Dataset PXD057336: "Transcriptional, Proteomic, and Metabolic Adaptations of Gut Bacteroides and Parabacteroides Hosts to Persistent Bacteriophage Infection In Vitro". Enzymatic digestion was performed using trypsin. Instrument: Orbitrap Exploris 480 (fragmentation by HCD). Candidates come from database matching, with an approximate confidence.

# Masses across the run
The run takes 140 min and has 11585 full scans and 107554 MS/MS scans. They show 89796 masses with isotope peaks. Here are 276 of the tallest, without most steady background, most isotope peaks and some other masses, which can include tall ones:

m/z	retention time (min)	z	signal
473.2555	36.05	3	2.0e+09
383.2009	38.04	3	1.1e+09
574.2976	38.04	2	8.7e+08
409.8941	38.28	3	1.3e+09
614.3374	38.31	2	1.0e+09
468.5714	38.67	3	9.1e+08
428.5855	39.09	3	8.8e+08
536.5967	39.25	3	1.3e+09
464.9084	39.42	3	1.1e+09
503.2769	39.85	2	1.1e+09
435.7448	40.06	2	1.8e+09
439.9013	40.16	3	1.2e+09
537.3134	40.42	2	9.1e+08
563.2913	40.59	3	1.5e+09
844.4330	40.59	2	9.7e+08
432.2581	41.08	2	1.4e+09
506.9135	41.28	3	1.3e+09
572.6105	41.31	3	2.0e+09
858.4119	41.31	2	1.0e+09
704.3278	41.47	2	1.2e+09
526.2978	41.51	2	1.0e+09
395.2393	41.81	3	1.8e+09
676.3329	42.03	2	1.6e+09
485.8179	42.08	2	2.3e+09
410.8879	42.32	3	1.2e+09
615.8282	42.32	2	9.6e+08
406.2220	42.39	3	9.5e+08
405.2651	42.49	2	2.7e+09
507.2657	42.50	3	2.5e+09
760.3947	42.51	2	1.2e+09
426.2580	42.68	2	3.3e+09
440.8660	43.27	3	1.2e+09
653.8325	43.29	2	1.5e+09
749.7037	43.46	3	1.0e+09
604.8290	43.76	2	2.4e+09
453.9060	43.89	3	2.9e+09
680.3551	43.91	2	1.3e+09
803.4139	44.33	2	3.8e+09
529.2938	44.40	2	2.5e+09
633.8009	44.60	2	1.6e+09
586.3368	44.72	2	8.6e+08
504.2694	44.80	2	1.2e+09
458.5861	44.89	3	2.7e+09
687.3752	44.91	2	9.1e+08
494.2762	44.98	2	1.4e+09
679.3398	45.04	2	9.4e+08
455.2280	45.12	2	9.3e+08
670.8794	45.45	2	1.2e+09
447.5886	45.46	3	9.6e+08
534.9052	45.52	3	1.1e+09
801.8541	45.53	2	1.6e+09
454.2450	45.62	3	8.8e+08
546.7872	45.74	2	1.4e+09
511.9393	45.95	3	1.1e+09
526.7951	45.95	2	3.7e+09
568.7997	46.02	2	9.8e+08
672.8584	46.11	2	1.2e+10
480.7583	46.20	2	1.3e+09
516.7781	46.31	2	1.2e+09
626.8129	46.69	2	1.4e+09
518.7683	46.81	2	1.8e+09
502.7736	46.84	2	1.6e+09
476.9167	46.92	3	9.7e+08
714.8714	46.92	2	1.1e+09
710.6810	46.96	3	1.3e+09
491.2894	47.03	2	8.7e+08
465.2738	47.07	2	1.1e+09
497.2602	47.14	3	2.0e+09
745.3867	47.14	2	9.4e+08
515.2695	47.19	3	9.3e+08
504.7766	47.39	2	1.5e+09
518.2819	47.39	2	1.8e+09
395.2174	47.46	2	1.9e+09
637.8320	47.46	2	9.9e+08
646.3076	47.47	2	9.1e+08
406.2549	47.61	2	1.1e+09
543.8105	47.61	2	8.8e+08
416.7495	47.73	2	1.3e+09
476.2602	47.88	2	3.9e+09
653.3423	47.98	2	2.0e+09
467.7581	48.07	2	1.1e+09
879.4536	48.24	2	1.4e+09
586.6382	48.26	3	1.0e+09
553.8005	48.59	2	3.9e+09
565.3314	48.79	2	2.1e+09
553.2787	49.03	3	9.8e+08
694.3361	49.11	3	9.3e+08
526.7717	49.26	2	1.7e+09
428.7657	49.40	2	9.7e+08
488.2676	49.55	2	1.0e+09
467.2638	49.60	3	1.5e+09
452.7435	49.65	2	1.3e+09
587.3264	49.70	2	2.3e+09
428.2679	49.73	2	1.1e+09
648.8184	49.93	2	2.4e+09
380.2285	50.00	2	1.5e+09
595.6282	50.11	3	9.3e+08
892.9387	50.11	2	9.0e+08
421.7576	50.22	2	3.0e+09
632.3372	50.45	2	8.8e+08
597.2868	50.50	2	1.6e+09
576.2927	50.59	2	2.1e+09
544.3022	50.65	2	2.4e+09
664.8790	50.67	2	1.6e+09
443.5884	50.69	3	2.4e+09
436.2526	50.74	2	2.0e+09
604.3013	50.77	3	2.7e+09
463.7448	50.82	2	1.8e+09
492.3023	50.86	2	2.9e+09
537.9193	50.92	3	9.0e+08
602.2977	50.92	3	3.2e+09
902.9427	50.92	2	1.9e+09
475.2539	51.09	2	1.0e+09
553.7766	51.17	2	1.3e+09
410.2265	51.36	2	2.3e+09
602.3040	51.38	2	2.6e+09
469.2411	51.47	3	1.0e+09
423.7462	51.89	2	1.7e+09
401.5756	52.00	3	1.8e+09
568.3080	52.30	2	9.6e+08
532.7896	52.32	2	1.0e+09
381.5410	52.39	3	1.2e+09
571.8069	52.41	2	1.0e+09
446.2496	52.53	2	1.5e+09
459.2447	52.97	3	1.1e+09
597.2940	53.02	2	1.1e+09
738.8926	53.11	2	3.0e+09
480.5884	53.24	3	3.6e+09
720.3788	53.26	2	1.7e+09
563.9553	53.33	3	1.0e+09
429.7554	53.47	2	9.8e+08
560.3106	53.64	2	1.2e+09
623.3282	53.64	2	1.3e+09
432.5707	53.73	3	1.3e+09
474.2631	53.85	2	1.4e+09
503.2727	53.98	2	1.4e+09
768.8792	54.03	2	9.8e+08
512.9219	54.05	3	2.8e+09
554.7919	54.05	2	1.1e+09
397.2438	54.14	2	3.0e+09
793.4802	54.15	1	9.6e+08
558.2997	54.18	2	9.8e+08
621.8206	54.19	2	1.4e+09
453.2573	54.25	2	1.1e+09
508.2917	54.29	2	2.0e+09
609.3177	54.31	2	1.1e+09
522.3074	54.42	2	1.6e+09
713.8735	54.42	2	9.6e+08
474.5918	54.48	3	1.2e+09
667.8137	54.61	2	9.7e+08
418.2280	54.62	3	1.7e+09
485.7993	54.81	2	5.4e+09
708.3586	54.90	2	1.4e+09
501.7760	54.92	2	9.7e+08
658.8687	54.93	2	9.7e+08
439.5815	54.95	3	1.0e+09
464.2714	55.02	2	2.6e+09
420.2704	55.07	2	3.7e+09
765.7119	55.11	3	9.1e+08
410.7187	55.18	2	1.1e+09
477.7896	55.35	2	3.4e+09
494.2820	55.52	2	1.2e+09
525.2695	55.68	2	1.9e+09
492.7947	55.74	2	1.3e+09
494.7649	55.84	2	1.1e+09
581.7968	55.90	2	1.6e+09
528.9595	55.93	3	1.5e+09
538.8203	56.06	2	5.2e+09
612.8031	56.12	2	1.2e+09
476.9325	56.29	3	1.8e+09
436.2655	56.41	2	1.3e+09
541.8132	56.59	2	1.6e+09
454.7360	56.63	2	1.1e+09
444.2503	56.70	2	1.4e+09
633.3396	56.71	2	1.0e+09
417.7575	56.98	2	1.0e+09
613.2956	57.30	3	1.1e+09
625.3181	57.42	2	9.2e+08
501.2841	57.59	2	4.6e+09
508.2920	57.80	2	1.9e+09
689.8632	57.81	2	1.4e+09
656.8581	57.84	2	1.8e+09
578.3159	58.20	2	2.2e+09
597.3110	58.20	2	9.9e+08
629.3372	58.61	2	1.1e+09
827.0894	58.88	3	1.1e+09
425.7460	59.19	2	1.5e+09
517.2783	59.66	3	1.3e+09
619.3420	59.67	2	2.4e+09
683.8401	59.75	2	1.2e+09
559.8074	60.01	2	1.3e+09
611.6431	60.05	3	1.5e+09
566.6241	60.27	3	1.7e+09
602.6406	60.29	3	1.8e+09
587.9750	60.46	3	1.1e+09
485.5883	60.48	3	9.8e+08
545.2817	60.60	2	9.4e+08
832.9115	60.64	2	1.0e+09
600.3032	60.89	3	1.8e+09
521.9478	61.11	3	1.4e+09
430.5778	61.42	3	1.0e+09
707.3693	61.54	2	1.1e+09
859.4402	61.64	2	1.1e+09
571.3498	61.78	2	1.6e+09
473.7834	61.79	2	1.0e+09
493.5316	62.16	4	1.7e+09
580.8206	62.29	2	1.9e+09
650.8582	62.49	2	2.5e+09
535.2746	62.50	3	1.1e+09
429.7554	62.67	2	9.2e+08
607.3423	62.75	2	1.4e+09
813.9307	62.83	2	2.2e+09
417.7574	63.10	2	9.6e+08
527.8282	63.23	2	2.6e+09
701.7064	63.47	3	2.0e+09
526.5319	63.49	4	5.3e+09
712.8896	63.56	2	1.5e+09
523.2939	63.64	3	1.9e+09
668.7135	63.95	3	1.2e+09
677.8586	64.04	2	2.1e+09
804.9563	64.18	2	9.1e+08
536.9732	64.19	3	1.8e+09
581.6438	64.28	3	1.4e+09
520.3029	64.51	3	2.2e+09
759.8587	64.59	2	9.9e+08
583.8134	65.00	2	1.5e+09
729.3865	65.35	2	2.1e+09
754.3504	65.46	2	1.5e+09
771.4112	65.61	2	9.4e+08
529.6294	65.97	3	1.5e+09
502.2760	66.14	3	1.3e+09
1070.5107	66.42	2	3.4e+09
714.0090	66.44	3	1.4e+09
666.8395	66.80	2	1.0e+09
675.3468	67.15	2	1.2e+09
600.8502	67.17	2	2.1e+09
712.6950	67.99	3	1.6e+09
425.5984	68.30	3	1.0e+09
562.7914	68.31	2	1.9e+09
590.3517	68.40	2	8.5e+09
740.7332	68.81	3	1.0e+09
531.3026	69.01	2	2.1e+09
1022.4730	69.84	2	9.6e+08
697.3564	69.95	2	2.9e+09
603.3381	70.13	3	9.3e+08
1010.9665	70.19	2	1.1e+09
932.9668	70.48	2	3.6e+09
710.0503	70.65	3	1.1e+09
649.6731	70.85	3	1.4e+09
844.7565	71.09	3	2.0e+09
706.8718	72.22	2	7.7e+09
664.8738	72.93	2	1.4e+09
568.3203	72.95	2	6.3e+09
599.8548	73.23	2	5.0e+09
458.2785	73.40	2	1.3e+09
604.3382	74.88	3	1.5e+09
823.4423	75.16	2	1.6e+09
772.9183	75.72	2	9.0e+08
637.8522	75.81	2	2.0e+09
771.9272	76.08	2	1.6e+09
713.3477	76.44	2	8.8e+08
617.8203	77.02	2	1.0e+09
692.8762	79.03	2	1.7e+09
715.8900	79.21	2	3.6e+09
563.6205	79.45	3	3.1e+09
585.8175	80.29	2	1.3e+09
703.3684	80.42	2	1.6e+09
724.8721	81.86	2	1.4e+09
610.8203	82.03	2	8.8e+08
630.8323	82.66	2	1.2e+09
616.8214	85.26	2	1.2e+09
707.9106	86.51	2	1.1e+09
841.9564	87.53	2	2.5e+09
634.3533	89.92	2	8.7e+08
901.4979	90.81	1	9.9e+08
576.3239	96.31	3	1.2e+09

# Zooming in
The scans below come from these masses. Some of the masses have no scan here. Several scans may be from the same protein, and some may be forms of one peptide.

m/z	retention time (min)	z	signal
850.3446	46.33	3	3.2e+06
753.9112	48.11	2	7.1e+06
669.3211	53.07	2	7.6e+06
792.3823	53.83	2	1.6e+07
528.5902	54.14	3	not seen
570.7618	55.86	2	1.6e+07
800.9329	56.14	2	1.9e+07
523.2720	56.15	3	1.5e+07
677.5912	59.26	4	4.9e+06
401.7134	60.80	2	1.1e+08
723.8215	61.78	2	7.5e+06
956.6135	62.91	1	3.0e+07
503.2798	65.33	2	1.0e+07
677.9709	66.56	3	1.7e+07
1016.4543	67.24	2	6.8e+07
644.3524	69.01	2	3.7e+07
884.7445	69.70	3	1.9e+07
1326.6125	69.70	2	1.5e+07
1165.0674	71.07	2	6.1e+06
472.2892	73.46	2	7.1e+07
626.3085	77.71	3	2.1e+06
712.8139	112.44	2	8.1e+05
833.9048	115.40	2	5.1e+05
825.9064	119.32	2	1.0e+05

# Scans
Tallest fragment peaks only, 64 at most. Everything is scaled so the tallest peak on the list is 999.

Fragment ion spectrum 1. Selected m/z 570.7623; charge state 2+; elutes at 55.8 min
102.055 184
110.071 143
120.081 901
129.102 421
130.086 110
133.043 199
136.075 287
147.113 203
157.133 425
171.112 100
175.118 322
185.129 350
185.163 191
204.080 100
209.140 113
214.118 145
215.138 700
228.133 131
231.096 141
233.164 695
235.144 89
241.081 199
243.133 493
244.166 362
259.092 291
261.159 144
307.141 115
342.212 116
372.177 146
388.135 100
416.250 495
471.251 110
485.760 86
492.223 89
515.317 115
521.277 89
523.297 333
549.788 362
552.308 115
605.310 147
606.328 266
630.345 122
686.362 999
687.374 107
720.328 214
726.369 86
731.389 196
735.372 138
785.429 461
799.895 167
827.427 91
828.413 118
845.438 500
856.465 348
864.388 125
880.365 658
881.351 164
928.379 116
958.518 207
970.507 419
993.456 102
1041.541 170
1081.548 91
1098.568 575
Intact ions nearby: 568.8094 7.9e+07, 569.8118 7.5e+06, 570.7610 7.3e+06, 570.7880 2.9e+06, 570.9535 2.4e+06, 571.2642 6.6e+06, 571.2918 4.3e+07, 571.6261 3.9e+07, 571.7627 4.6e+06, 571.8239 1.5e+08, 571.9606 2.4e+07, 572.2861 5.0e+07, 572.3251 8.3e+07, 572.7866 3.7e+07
Putative peptide: FLC[Carbamidomethyl]DLNAC[Carbamidomethyl]K (0.99)
Ions assigned:
immonium F: 120.081
a2+: 233.164
y7+: 880.365
y1-H2O+: 129.102
y6+: 720.328
y1+: 147.113
immonium C(cam): 133.043
y5+: 605.310
b2+: 261.159
y2+: 307.141
y1-NH3+: 130.086
y8+: 993.456
y4+: 492.223
Likely also present: IEEELGANAVYGYKR, charge 3, m/z 571.29; its peaks: y1+ 175.118, b2+ 243.133, b3+ 372.177, y4+ 523.297, y5+ 686.362, y6+ 785.429, y7+ 856.465, y8+ 970.507, y9+ 1041.541, y10+ 1098.568

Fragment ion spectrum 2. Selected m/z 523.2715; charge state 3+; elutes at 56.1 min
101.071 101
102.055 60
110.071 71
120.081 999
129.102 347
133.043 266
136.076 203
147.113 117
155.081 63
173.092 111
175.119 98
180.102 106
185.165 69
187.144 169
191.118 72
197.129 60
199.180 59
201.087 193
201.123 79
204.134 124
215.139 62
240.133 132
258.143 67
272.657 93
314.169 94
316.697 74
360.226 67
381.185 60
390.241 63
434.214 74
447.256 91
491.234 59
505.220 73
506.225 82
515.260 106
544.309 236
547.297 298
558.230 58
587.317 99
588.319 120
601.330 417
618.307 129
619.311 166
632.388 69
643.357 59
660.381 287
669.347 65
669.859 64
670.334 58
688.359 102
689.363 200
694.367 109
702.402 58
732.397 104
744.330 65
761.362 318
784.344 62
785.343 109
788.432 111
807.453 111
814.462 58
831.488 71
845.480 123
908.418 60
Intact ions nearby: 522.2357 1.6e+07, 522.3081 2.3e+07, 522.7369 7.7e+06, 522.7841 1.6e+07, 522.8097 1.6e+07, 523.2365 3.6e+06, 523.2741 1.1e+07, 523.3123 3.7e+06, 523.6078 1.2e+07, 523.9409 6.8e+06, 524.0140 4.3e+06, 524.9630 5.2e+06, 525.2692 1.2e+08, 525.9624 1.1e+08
Putative peptide: IPHAQLFC[Carbamidomethyl]GPSGVGK (0.99)
Ions assigned:
immonium F: 120.081
y7+: 601.330
y1-H2O+: 129.102
y8+: 761.362
b5+: 547.297
b6+: 660.381
immonium C(cam): 133.043
y6+: 544.309
y2+: 204.134
y1+: 147.113
b7+: 807.453
PHAQLF internal: 694.367
immonium Q: 101.071
y6++: 272.657
y5+: 447.256
PHAQ internal: 434.214
immonium H: 110.071
a6+: 632.388
y4+: 360.226
y8-NH3+: 744.330
GP internal: 155.081
y8++: 381.185
y9+: 908.418
b6-NH3+: 643.357
y13-H2O++: 670.334

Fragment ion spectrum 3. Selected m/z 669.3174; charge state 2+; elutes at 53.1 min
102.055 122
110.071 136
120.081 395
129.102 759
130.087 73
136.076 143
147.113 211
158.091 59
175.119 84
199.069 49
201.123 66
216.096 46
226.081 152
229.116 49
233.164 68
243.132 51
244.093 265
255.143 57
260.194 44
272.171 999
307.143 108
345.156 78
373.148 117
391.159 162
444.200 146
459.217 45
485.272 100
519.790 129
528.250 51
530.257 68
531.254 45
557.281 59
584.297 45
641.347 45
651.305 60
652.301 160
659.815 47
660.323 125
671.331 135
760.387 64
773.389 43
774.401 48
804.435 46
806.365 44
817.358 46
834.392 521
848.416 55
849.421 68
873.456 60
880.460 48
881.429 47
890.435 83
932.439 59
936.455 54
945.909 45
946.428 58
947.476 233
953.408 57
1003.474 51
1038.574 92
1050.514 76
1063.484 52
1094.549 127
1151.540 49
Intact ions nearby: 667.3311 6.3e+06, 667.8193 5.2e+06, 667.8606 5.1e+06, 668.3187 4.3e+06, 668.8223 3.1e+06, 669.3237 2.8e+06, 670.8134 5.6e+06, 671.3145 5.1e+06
Putative peptide: ENFIYNLHC[Carbamidomethyl]K (0.99)
Ions assigned:
y1-H2O+: 129.102
y6+: 834.392
immonium F: 120.081
b2+: 244.093
y7+: 947.476
y1+: 147.113
b3+: 391.159
b2-H2O+: 226.081
y3+: 444.200
immonium Y: 136.076
immonium H: 110.071
y5+: 671.331
y8+: 1094.549
a1+: 102.055
b3-H2O+: 373.148
y2+: 307.143
y1-NH3+: 130.087
y4+: 557.281
a2+: 216.096
y6-NH3+: 817.358

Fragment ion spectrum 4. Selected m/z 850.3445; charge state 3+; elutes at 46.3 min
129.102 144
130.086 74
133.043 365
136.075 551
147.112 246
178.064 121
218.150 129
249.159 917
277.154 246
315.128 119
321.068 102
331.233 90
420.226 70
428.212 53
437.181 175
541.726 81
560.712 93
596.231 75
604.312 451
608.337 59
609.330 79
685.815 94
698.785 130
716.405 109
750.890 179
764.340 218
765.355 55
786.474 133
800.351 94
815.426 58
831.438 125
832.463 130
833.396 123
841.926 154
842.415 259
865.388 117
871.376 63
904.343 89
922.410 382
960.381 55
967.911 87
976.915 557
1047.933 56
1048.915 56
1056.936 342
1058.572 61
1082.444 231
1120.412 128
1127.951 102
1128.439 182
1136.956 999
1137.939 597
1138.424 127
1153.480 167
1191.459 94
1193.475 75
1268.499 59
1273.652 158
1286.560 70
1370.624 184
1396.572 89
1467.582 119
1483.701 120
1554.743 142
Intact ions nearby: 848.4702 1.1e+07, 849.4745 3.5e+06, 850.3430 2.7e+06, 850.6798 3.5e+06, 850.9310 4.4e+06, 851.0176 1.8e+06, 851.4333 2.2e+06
Putative peptide: YIC[Carbamidomethyl]C[Carbamidomethyl]PNRTDTDAC[Carbamidomethyl]GTC[Carbamidomethyl]PSC[Carbamidomethyl]IK (0.99)
Ions assigned:
y19++: 1136.956
a2+: 249.159
y17++: 976.915
immonium Y: 136.075
y5+: 604.312
y8+: 922.410
immonium C(cam): 133.043
y18++: 1056.936
y1+: 147.112
b2+: 277.154
y9+: 1082.444
y6+: 764.340
y19-NH3++: 1128.439
b3+: 437.181
y10+: 1153.480
y1-H2O+: 129.102
b11++: 698.785
b12+: 1467.582
y7+: 865.388
C[Carbamidomethyl]C[Carbamidomethyl] internal: 321.068
y19-H2O++: 1127.951
b11+: 1396.572
y17-H2O++: 967.911
y9++: 541.726
y20++: 1193.475
y1-NH3+: 130.086
y3+: 420.226
y15++: 871.376
y11+: 1268.499
y18-H2O++: 1047.933
Likely also present: AENLSQNIDRNDLAK, charge 2, m/z 850.93; its peaks: y2+ 218.150, b3+ 315.128, y3+ 331.233, b4+ 428.212, y6+ 716.405, y11+ 1273.652, b12+ 1370.624, b13+ 1483.701, b14+ 1554.743

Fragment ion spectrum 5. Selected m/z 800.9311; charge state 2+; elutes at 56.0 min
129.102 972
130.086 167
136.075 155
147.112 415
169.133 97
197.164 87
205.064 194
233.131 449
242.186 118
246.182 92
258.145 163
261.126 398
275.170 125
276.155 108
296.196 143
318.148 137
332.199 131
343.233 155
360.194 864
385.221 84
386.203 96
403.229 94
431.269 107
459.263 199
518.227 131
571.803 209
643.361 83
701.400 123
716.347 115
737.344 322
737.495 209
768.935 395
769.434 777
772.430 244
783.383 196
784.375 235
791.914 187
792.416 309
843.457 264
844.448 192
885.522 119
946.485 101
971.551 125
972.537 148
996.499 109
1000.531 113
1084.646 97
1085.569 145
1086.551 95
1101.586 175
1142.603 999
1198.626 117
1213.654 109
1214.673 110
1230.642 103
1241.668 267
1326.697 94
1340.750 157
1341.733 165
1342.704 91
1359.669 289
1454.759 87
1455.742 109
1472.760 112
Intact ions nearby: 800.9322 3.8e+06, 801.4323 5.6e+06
Putative peptide: KIEETDIANALQQK (0.99)
Ions assigned:
y1-H2O+: 129.102
y1+: 147.112
precursor-NH3++: 792.416
y12+: 1359.669
y7+: 772.430
precursor-H2O++: 791.914
y10+: 1101.586
y1-NH3+: 130.086
y2-NH3+: 258.145
a3+: 343.233
y2+: 275.170
y6+: 701.400
y8+: 885.522
b2+: 242.186
b11+: 1198.626
b6+: 716.347
y9+: 1000.531
y13+: 1472.760
b9-H2O+: 996.499
y13-NH3+: 1455.742
y11+: 1230.642
y3-NH3+: 386.203
y3+: 403.229
b12+: 1326.697
b13+: 1454.759
y3-H2O+: 385.221
Likely also present: M[Oxidation]IVVPVKEGENIEK, charge 2, m/z 800.93; its peaks: b2+ 261.126, y2+ 276.155, b3+ 360.194, b4+ 459.263, y8+ 946.485, y10+ 1142.603, y11+ 1241.668

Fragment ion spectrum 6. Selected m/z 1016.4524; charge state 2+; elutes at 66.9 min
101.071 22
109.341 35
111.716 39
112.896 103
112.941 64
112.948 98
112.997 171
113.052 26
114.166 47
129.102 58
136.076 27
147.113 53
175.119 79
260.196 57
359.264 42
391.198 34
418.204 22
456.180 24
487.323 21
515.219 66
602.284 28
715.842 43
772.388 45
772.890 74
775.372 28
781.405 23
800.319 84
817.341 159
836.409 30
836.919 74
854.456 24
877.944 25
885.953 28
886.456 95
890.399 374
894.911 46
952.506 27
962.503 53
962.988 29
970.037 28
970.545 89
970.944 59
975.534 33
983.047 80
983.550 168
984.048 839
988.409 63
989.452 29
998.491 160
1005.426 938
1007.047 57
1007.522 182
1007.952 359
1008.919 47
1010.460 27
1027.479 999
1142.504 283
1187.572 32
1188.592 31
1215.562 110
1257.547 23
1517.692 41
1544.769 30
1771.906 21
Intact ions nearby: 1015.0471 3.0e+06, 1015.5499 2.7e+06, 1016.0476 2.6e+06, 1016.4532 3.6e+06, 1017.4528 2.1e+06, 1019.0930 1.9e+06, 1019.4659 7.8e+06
Putative peptide: NERDFLDDPIPPC[Carbamidomethyl]GAC[Carbamidomethyl]R (0.90)
Ions assigned:
y9+: 1027.479
b8+: 1005.426
b7+: 890.399
y10+: 1142.504
y7+: 817.341
b10+: 1215.562
y7-NH3+: 800.319
y1+: 175.119
b4+: 515.219
y15++: 894.911
y13+: 1517.692
a10+: 1187.572
b6+: 775.372
y9-NH3+: 1010.460

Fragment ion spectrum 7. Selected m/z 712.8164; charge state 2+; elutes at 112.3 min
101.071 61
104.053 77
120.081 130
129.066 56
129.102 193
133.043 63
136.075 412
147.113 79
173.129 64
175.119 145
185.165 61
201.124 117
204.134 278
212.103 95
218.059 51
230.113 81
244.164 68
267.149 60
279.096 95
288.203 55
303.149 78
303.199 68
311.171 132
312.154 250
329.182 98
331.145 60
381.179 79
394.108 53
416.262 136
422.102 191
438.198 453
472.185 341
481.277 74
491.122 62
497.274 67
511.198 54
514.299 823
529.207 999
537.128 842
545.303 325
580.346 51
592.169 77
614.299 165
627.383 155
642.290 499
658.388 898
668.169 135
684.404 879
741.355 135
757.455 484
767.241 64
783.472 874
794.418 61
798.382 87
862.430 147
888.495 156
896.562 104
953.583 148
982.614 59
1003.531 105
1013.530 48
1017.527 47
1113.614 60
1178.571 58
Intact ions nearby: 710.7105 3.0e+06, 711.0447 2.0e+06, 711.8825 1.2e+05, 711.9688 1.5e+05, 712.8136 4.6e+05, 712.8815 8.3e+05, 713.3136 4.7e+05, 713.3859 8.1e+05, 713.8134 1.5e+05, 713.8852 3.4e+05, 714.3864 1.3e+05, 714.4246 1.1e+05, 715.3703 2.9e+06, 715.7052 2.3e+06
Putative peptide: unassigned

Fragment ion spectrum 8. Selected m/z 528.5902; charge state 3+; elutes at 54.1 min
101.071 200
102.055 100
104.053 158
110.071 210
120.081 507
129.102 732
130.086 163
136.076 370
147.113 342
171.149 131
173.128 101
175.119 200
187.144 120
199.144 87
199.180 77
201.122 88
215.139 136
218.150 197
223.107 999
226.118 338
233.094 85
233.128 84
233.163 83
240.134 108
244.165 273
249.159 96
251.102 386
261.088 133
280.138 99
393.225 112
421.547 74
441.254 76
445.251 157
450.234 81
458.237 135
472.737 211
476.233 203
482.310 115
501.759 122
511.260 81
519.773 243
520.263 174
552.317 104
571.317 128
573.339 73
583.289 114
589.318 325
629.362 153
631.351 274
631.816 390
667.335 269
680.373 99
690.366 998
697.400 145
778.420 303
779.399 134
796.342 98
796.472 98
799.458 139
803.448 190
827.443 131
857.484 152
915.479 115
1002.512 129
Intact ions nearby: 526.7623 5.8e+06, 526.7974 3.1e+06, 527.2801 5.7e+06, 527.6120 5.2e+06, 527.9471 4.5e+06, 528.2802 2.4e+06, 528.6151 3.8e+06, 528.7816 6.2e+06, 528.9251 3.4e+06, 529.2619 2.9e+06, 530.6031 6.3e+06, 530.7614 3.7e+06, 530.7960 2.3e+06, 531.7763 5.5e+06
Putative peptide: SYAPYSHFSVGAAAR (0.99)
Ions assigned:
a2+: 223.107
immonium F: 120.081
y12++: 631.816
b2+: 251.102
immonium Y: 136.076
y8+: 778.420
y7+: 631.351
y13++: 667.335
immonium H: 110.071
y1+: 175.119
y5+: 445.251
y10+: 1002.512
y10++: 501.759
y9+: 915.479
y11++: 583.289
b2-H2O+: 233.094
y12+++: 421.547

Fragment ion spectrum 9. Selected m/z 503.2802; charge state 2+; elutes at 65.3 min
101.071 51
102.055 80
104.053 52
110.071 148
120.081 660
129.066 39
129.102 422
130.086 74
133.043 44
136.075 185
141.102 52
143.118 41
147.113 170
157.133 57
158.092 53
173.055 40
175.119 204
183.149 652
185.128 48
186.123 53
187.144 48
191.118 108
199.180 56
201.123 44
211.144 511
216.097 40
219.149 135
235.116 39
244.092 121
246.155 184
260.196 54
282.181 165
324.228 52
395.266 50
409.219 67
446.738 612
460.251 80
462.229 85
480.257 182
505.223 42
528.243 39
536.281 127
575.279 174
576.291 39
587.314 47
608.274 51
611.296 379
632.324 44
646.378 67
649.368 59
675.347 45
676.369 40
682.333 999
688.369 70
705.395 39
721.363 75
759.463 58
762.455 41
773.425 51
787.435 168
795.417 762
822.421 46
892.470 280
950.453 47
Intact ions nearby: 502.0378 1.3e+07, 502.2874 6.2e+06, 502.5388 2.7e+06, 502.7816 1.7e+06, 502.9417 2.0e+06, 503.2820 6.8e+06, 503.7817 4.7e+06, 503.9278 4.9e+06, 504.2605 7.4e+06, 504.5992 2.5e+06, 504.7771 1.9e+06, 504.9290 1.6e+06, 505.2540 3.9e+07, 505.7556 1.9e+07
Putative peptide: LPLAMAYAR (0.99)
Ions assigned:
y6+: 682.333
y7+: 795.417
a2+: 183.149
y8++: 446.738
b2+: 211.144
y5+: 611.296
y8+: 892.470
y1+: 175.119
immonium Y: 136.075
y2+: 246.155
y4+: 480.257
PLA internal: 282.181
y3+: 409.219
LA-CO internal: 157.133
y1-NH3+: 158.092
immonium M: 104.053
b3+: 324.228
b4+: 395.266
LA internal: 185.128
Likely also present: FVGKQDFLDAVDR, charge 3, m/z 503.93; its peaks: y4+ 460.251, y5+ 575.279, b6+ 675.347, y8+ 950.453

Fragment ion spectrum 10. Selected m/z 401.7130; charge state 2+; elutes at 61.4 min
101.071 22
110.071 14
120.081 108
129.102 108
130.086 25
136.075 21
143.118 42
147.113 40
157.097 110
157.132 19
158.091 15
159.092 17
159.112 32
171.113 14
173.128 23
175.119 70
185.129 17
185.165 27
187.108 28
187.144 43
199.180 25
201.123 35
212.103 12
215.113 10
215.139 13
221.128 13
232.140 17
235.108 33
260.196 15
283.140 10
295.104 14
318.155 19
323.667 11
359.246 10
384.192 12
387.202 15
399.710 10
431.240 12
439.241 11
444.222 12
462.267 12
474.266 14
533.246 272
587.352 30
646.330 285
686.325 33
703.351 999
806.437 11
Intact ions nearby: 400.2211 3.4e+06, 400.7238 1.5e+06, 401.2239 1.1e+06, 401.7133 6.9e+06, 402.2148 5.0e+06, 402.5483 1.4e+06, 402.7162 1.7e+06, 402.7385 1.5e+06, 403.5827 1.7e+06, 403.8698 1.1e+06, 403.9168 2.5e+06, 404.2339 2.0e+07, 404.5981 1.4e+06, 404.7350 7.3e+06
Putative peptide: NPATFPR (0.40); or other (0.60)
Ions assigned:
immonium F: 120.081
y1+: 175.119
y1-NH3+: 158.091
b2+: 212.103
b4+: 384.192
b3+: 283.140

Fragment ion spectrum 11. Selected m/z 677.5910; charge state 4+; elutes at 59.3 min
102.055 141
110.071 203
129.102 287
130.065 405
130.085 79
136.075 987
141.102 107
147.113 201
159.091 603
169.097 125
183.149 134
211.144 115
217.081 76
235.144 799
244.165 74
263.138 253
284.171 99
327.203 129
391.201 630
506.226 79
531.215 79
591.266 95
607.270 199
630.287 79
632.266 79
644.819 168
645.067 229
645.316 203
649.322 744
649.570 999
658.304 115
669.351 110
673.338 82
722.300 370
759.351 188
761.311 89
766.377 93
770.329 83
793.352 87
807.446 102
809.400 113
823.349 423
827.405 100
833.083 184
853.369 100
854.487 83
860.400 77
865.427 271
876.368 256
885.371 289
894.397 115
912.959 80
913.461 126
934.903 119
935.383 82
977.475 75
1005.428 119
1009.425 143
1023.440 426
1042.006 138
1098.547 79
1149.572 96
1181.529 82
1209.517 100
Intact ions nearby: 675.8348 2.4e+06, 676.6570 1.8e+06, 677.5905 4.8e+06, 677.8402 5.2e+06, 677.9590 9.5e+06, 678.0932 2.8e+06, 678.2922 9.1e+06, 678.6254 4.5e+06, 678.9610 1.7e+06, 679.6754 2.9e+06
Putative peptide: LPAETIEESYDKEYGKDTIQIHK (0.99)
Ions assigned:
y22++++ 13C: 649.570
immonium Y: 136.075
y22++++: 649.322
y1-H2O+: 129.102
y22+++: 865.427
immonium H: 110.071
y1+: 147.113
y21+++: 833.083
immonium E: 102.055
y17++: 1042.006
a2+: 183.149
y15++ 13C: 913.461
b2+: 211.144
y20+++: 809.400
y2+: 284.171
y19+++: 766.377
y7+: 854.487
precursor-NH3++++: 673.338
y15++: 912.959
y18++: 1098.547
y1-NH3+: 130.085
y16++: 977.475
Likely also present: YVETHYTEWTDTDPM[Oxidation]K, charge 3, m/z 677.96; its peaks: b2+ 263.138, y3+ 391.201, y4+ 506.226, b5+ 630.287, y6+ 722.300, b6+ 793.352, y7+ 823.349, b7+ 894.397, y8+ 1009.425, b8+ 1023.440, b9+ 1209.517

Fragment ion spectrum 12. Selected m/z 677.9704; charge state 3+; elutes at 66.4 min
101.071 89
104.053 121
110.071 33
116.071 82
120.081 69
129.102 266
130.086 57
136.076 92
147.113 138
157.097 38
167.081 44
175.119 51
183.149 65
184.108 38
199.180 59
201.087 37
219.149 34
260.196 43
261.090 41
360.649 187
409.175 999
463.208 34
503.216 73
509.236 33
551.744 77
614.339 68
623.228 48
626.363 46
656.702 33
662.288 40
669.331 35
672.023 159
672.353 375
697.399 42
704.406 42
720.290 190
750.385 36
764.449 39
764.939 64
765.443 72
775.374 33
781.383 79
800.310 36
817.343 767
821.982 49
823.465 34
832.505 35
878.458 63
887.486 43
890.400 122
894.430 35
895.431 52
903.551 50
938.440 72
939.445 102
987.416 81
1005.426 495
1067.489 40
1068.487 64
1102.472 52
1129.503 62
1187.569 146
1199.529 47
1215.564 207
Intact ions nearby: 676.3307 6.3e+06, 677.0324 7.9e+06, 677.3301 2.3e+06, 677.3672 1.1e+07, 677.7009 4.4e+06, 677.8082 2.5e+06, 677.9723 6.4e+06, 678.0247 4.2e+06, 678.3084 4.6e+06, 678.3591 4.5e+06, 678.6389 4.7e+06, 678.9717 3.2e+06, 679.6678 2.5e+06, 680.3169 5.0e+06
The same neutral mass as scan 6, at another charge. Shared peaks include scan 6's b6+, b7+, b8+, b10+, y1+ and y7+.
Putative peptide: NERDFLDDPIPPC[Carbamidomethyl]GAC[Carbamidomethyl]R (0.99)
Ions assigned:
y7++: 409.175
y7+: 817.343
b8+: 1005.426
b10+: 1215.564
y6+: 720.290
y6++: 360.649
a10+: 1187.569
b7+: 890.400
b8-H2O+: 987.416
b9++: 551.744
b8++: 503.216
immonium F: 120.081
b9+: 1102.472
y1+: 175.119
b5+: 662.288
y7-NH3+: 800.310
y4+: 463.208
b6+: 775.374
Likely also present: GVMEGMQLSMSGK, charge 2, m/z 677.81; its peaks: y1+ 147.113, b2+ 157.097, y5+ 509.236, y7+ 750.385, y9+ 938.440, y10+ 1067.489

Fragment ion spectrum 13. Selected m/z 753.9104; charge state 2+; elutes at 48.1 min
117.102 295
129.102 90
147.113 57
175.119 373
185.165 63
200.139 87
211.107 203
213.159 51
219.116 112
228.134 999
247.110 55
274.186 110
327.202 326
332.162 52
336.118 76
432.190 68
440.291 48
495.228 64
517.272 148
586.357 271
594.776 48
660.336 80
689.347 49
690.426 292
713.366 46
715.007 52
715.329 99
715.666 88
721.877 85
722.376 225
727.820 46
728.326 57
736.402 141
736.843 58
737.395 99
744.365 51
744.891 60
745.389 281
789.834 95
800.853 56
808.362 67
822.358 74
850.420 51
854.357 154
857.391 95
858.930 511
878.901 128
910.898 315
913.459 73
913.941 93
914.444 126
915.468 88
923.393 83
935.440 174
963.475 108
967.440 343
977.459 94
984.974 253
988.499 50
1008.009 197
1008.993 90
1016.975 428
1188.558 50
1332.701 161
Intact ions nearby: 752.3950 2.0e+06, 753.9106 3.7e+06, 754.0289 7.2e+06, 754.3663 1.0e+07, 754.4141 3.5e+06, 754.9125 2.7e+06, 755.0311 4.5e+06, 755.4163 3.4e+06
Putative peptide: not identified

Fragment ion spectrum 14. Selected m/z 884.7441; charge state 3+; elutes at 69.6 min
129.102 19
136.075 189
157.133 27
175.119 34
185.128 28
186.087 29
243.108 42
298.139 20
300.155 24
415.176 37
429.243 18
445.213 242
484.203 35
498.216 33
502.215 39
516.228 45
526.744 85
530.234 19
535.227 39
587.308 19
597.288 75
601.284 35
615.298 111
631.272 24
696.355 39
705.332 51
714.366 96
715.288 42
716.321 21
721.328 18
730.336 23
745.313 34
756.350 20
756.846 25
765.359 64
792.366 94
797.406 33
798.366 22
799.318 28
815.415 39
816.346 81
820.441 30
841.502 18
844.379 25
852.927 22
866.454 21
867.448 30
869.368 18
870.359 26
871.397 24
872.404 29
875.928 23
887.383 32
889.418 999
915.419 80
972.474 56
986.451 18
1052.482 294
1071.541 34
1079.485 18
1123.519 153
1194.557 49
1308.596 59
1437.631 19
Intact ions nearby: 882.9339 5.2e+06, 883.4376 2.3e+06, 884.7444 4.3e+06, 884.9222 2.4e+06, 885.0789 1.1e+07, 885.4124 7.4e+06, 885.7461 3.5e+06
Putative peptide: LADDTVVTGTNQENAAYPSGLC[Carbamidomethyl]AER (0.99)
Ions assigned:
y8+: 889.418
y9+: 1052.482
y8++: 445.213
immonium Y: 136.075
y10+: 1123.519
b6+: 615.298
b7+: 714.366
y7+: 792.366
y9++: 526.744
b6-H2O+: 597.288
y12+: 1308.596
y6+: 705.332
y11+: 1194.557
b5+: 516.228
NQ internal: 243.108
b7-H2O+: 696.355
b8+: 815.415
y4+: 535.227
y1+: 175.119
b5-H2O+: 498.216
b8-H2O+: 797.406
NA internal: 186.087
b2+: 185.128
a2+: 157.133
b3+: 300.155
y13+: 1437.631

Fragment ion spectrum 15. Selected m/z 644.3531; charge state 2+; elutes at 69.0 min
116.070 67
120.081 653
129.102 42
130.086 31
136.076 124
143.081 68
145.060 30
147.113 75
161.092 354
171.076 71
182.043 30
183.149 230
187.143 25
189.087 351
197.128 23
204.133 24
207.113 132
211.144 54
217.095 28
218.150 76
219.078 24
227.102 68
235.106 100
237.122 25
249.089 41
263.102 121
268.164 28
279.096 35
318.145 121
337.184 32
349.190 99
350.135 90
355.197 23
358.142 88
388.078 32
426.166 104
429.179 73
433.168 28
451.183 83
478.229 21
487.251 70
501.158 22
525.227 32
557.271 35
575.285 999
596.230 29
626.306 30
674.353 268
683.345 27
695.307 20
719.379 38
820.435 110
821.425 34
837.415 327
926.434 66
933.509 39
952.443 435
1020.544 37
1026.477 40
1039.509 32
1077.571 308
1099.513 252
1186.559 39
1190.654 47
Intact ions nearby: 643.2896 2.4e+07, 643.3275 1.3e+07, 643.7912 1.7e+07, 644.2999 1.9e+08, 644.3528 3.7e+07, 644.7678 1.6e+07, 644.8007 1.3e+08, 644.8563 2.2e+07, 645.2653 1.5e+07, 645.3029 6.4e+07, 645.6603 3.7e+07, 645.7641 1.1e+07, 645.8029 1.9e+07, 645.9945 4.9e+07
Putative peptide: PIGSITQMATIR (0.50); or other (0.50)
Ions assigned:
y10+: 1077.571
a2+: 183.149
y7+: 820.435
b2+: 211.144
y11+: 1190.654
y8+: 933.509
y6+: 719.379
y9+: 1020.544
b4-H2O+: 337.184
b3+: 268.164
b4+: 355.197
Likely also present: TSFDYVPEMAK, charge 2, m/z 644.30; its peaks: y1+ 147.113, b2+ 189.087, y2+ 218.150, y3+ 349.190, b4+ 451.183, y4+ 478.229, y5+ 575.285, y6+ 674.353, y7+ 837.415, y8+ 952.443, y9+ 1099.513

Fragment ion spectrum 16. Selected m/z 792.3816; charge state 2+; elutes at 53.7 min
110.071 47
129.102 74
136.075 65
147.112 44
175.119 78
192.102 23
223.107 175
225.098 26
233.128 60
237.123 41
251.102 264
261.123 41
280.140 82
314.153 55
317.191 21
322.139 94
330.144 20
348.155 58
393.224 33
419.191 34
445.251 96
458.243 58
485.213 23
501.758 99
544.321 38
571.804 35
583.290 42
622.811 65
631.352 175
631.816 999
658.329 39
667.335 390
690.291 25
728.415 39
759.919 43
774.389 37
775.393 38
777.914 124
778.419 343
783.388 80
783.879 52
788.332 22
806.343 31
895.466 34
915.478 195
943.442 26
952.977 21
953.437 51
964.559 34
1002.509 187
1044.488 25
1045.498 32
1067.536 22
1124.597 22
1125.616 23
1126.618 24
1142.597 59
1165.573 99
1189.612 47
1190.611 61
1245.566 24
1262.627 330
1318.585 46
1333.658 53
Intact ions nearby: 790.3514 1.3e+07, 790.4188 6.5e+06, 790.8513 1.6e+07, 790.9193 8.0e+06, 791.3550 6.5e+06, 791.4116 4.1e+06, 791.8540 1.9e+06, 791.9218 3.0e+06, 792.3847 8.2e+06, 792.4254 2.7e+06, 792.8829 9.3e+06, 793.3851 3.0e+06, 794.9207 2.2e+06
The same neutral mass as scan 8, at another charge and at about the same time. The peaks in common include scan 8's y7+, y8+, y9+, y10+, y10++, y11++, y12++ and y13++.
Putative peptide: SYAPYSHFSVGAAAR (0.99)
Ions assigned:
y12++: 631.816
y13++: 667.335
y8+: 778.419
y12+: 1262.627
b2+: 251.102
y9+: 915.478
y10+: 1002.509
a2+: 223.107
y7+: 631.352
y11+: 1165.573
y10++: 501.758
y5+: 445.251
b3+: 322.139
y1+: 175.119
y12-H2O++: 622.811
immonium Y: 136.075
PY-CO internal: 233.128
PYS internal: 348.155
y9++: 458.243
y13+: 1333.658
immonium H: 110.071
y11++: 583.290
PY internal: 261.123
y13-H2O++: 658.329
y6+: 544.321
b4+: 419.191
b7+: 806.343
SH internal: 225.098
PYSH internal: 485.213
b7-H2O+: 788.332
y3+: 317.191
PYS-H2O internal: 330.144

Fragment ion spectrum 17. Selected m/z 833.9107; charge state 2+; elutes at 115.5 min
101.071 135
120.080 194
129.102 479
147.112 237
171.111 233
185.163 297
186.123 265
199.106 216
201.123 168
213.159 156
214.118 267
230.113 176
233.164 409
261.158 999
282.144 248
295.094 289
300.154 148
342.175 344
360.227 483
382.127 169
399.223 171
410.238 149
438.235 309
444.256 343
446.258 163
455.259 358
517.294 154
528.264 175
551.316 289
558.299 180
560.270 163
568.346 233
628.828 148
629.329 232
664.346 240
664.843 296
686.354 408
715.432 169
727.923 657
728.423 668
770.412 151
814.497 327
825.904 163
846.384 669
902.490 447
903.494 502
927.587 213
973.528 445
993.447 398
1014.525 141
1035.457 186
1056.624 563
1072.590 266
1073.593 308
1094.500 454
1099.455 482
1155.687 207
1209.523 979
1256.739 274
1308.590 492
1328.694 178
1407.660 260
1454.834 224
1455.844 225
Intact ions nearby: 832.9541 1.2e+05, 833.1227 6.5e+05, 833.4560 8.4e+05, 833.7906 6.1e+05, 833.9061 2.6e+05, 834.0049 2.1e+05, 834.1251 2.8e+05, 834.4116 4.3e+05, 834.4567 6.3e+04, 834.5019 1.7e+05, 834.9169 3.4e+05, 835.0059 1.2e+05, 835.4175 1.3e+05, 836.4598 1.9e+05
Putative peptide: NVGALLPLSFDASSM[Oxidation]E (0.90)
Ions assigned:
y10+: 1099.455
b5+: 455.259
b4+: 342.175
b5-NH3+: 438.235
b6-NH3+: 551.316
y2+: 295.094
b2+: 214.118
a2+: 186.123
b6+: 568.346
immonium F: 120.080
y10-CH4SO+: 1035.457
y3+: 382.127
Likely also present: LFVVDTFC[Carbamidomethyl]GANPATR, charge 2, m/z 834.41; its peaks: b2+ 261.158, b3+ 360.227, y4+ 444.256, y5+ 558.299, y7+ 686.354, y8+ 846.384, y9+ 993.447, y10+ 1094.500, y11+ 1209.523, y12+ 1308.590, y13+ 1407.660

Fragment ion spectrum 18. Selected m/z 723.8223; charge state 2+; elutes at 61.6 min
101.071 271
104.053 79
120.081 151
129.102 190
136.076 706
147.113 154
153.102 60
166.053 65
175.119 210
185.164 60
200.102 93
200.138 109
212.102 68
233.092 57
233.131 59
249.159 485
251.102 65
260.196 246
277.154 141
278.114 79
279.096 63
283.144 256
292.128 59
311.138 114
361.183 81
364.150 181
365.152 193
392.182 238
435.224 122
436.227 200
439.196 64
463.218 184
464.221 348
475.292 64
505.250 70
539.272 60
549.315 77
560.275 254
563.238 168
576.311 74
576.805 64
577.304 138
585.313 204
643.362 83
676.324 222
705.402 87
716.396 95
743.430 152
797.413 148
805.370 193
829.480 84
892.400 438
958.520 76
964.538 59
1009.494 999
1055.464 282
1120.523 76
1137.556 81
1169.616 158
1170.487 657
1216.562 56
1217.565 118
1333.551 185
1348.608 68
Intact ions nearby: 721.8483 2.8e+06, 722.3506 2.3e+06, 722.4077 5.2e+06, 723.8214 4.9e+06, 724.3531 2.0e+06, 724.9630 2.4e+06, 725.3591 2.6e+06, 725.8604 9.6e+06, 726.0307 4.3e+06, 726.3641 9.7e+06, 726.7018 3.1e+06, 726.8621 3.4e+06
Putative peptide: IYDYSELSDADR (0.99)
Ions assigned:
immonium Y: 136.076
y10+: 1170.487
a2+: 249.159
y8+: 892.400
y9+: 1055.464
b3+: 392.182
y6+: 676.324
y1+: 175.119
y7+: 805.370
y11+: 1333.551
y5+: 563.238
b2+: 277.154
y3+: 361.183
Likely also present: FYQPDGTTSLYR, charge 2, m/z 724.35; its peaks: b2+ 311.138, b3+ 439.196, y7+ 797.413, y9+ 1009.494, y10+ 1137.556

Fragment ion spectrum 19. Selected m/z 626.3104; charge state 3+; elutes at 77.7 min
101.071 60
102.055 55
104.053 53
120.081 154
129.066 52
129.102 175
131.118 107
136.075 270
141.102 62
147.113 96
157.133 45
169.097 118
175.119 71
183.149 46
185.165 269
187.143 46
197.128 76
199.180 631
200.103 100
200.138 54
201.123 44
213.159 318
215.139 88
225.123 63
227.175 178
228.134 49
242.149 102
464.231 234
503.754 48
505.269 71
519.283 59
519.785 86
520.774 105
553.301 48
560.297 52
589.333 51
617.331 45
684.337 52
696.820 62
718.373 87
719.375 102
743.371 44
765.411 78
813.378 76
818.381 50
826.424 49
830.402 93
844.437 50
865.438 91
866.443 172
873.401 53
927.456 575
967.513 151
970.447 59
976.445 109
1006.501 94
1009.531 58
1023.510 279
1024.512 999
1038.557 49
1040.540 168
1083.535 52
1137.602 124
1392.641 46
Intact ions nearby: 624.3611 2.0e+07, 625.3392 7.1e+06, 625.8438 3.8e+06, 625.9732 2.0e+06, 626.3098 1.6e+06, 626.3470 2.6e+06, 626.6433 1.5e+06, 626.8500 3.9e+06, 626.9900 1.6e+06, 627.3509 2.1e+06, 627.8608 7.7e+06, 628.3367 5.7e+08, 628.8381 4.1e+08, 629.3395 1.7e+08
Putative peptide: LQELSDTLYEMYKDK as its M+1 isotope (0.90)
Ions assigned:
immonium Y: 136.075
y1-H2O+: 129.102
y7+: 976.445
b2+: 242.149
y1+: 147.113
y6+: 813.378
b2-NH3+: 225.123
y11++: 696.820
immonium Q: 101.071
immonium E: 102.055
immonium M: 104.053
y14-NH3++: 873.401
y5+: 684.337
y4+: 553.301
y11+: 1392.641

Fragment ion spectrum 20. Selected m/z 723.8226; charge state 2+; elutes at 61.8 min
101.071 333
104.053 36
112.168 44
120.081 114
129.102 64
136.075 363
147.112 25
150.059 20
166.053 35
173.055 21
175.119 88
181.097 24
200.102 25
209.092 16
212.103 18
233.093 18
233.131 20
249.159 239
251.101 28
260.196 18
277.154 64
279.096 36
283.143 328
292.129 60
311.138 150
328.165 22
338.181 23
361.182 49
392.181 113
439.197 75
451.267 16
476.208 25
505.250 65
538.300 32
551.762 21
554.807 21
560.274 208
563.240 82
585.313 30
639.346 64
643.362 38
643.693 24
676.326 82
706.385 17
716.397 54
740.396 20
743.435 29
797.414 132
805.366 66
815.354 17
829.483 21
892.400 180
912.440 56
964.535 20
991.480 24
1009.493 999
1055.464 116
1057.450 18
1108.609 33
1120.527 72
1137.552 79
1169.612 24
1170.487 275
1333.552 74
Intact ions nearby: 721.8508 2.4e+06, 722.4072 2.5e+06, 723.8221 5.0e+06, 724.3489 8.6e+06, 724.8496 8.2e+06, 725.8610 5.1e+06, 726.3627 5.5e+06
Same precursor as scan 18 and at about the same time. Shared peaks include that scan's y3+, y5+, y6+, y7+, y8+, y9+, y10+ and y11+.
Putative peptide: IYDYSELSDADR (0.99)
Ions assigned:
immonium Y: 136.075
y10+: 1170.487
a2+: 249.159
y8+: 892.400
y9+: 1055.464
b3+: 392.181
y1+: 175.119
y6+: 676.326
y5+: 563.240
y11+: 1333.552
y7+: 805.366
b2+: 277.154
y3+: 361.182
y4+: 476.208
Likely also present: FYQPDGTTSLYR, charge 2, m/z 724.35; its peaks: b2+ 311.138, y2+ 338.181, b3+ 439.197, y3+ 451.267, y4+ 538.300, y5+ 639.346, y6+ 740.396, y7+ 797.414, y8+ 912.440, y9+ 1009.493, y10+ 1137.552

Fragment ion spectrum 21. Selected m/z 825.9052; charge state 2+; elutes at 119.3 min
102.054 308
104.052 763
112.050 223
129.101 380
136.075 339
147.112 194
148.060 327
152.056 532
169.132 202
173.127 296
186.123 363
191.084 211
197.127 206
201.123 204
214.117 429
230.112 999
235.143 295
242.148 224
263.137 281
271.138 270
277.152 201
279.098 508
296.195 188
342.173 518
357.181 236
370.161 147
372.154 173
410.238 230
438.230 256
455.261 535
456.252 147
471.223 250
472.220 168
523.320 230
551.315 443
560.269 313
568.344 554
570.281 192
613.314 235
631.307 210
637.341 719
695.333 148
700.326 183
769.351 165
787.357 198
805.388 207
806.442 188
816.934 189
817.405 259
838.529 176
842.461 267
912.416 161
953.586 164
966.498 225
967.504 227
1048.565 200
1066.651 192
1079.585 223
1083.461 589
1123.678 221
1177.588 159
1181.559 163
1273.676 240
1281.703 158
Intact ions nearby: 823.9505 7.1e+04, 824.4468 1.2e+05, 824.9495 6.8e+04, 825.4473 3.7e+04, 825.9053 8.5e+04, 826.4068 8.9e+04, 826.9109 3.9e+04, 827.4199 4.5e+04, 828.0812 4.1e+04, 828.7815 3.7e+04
Compared with scan 17, the neutral mass is about 16.01 Da lighter. Shared peaks include that scan's b2+, b4+, b5+ and b6+. Moved by the same mass: scan 17's y10+ to 1083.461.
Putative peptide: NVGALLPLSFDASSME (0.90)
Ions assigned:
immonium M: 104.052
y10+: 1083.461
b6+: 568.344
b5+: 455.261
b4+: 342.173
y2+: 279.098
b6-NH3+: 551.315
b2+: 214.117
a2+: 186.123
y1+: 148.060
PLSFD internal: 560.269
immonium E: 102.054
b3+: 271.138
b5-NH3+: 438.230
GAL internal: 242.148
PLSFDA internal: 631.307

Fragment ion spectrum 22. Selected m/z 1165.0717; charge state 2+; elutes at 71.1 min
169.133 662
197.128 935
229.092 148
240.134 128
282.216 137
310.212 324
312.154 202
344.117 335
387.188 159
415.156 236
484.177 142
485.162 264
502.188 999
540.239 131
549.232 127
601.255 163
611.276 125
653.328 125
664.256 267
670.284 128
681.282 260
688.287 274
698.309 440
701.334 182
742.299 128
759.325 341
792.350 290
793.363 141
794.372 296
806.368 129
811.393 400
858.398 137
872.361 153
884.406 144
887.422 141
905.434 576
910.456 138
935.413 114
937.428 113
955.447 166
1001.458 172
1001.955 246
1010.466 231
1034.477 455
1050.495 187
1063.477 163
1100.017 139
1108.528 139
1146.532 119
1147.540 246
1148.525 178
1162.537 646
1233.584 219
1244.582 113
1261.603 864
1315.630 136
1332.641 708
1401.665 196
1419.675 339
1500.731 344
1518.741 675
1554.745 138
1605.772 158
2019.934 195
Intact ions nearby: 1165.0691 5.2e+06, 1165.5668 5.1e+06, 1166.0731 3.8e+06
Putative peptide: none found

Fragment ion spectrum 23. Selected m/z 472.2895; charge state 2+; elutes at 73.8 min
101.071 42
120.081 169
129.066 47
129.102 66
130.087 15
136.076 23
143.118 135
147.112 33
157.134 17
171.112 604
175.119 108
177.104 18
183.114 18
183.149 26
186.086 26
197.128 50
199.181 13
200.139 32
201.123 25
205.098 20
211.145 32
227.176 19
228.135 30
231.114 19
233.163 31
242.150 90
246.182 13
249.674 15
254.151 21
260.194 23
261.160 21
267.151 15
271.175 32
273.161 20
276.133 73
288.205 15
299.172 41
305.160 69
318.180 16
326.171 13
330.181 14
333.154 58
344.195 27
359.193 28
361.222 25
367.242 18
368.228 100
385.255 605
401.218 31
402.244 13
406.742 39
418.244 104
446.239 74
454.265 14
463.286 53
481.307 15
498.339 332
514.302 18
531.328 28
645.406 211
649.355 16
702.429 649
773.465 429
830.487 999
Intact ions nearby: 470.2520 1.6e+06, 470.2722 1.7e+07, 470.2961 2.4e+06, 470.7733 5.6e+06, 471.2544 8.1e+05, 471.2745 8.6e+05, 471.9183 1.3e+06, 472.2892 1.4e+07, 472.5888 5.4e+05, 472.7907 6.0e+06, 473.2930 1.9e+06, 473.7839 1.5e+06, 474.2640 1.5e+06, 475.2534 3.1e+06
Putative peptide: LGAGFIPIR (0.99)
Ions assigned:
y8+: 830.487
y6+: 702.429
y3+: 385.255
b2+: 171.112
y7+: 773.465
y4+: 498.339
y5+: 645.406
immonium F: 120.081
a2+: 143.118
y1+: 175.119
a5+: 418.244
y3-NH3+: 368.228
b3+: 242.150
b5+: 446.239
AGF internal: 276.133
GAGF internal: 333.154
precursor-H2O++: 463.286
GA internal: 129.066
GA-CO internal: 101.071
b4+: 299.172
IP internal: 211.145
y2-NH3+: 271.175
FI-CO internal: 233.163
IP-CO internal: 183.149
GAG internal: 186.086
FI internal: 261.160
GF internal: 205.098
y3-H2O+: 367.242
GF-CO internal: 177.104
GFI internal: 318.180
y2+: 288.205
y4++: 249.674

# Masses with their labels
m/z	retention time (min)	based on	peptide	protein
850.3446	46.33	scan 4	YIC[Carbamidomethyl]C[Carbamidomethyl]PNRTDTDAC[Carbamidomethyl]GTC[Carbamidomethyl]PSC[Carbamidomethyl]IK	DNA polymerase III subunit delta (A0AAQ0LPX4)
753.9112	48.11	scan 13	unknown	-
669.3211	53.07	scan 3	ENFIYNLHC[Carbamidomethyl]K	DNA polymerase III subunit delta (A0AAQ0LPX4)
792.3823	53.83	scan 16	SYAPYSHFSVGAAAR	cdd
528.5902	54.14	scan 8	SYAPYSHFSVGAAAR	cdd
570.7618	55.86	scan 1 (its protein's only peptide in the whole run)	FLC[Carbamidomethyl]DLNAC[Carbamidomethyl]K	DUF3109 family protein (A0A6N2X2T9) (rests on one peptide)
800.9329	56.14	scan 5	KIEETDIANALQQK	DNA polymerase III subunit delta (A0AAQ0LPX4)
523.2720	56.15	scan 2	IPHAQLFC[Carbamidomethyl]GPSGVGK	DNA polymerase III subunit delta (A0AAQ0LPX4)
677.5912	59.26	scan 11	LPAETIEESYDKEYGKDTIQIHK	apt
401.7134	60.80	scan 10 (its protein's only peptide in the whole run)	NPATFPR (only a guess)	Uncharacterized protein (A0A3R6NBC3), if the peptide is right (rests on one peptide)
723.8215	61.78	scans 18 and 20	IYDYSELSDADR	cdd
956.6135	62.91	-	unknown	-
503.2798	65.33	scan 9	LPLAMAYAR	DNA polymerase III subunit delta (A0AAQ0LPX4)
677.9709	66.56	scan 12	NERDFLDDPIPPC[Carbamidomethyl]GAC[Carbamidomethyl]R	cdd
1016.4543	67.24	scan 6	NERDFLDDPIPPC[Carbamidomethyl]GAC[Carbamidomethyl]R	cdd
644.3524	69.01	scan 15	PIGSITQMATIR (uncertain)	-
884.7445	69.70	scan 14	LADDTVVTGTNQENAAYPSGLC[Carbamidomethyl]AER	cdd
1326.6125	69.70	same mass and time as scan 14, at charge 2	LADDTVVTGTNQENAAYPSGLC[Carbamidomethyl]AER	cdd
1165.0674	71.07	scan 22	unknown	-
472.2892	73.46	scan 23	LGAGFIPIR	apt
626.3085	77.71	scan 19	LQELSDTLYEMYKDK as its M+1 isotope	apt
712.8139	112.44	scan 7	unknown	-
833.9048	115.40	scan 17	NVGALLPLSFDASSM[Oxidation]E	cdd
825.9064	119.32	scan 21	NVGALLPLSFDASSME	cdd

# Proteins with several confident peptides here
- Scans 2, 3, 4, 5 and 9: 5 peptides of DNA polymerase III subunit delta (DWX27_10875, A0AAQ0LPX4, Bacteroides intestinalis). These scans cover residues 25-69, 206-219 and 301-310 of its 372 residues.
- Scans 6, 8, 12, 14, 16, 17, 18, 20 and 21: 5 peptides of Cytidine deaminase (cdd, A0A3E4KQJ2, Bacteroides intestinalis). These scans cover residues 12-23, 36-75, 99-115 and 144-159 of its 159 residues.
- Scans 11, 19 and 23: 3 peptides of Adenine phosphoribosyltransferase (apt, A0A415NGH2, Bacteroides intestinalis). These scans cover residues 38-52, 75-83 and 88-110 of its 176 residues.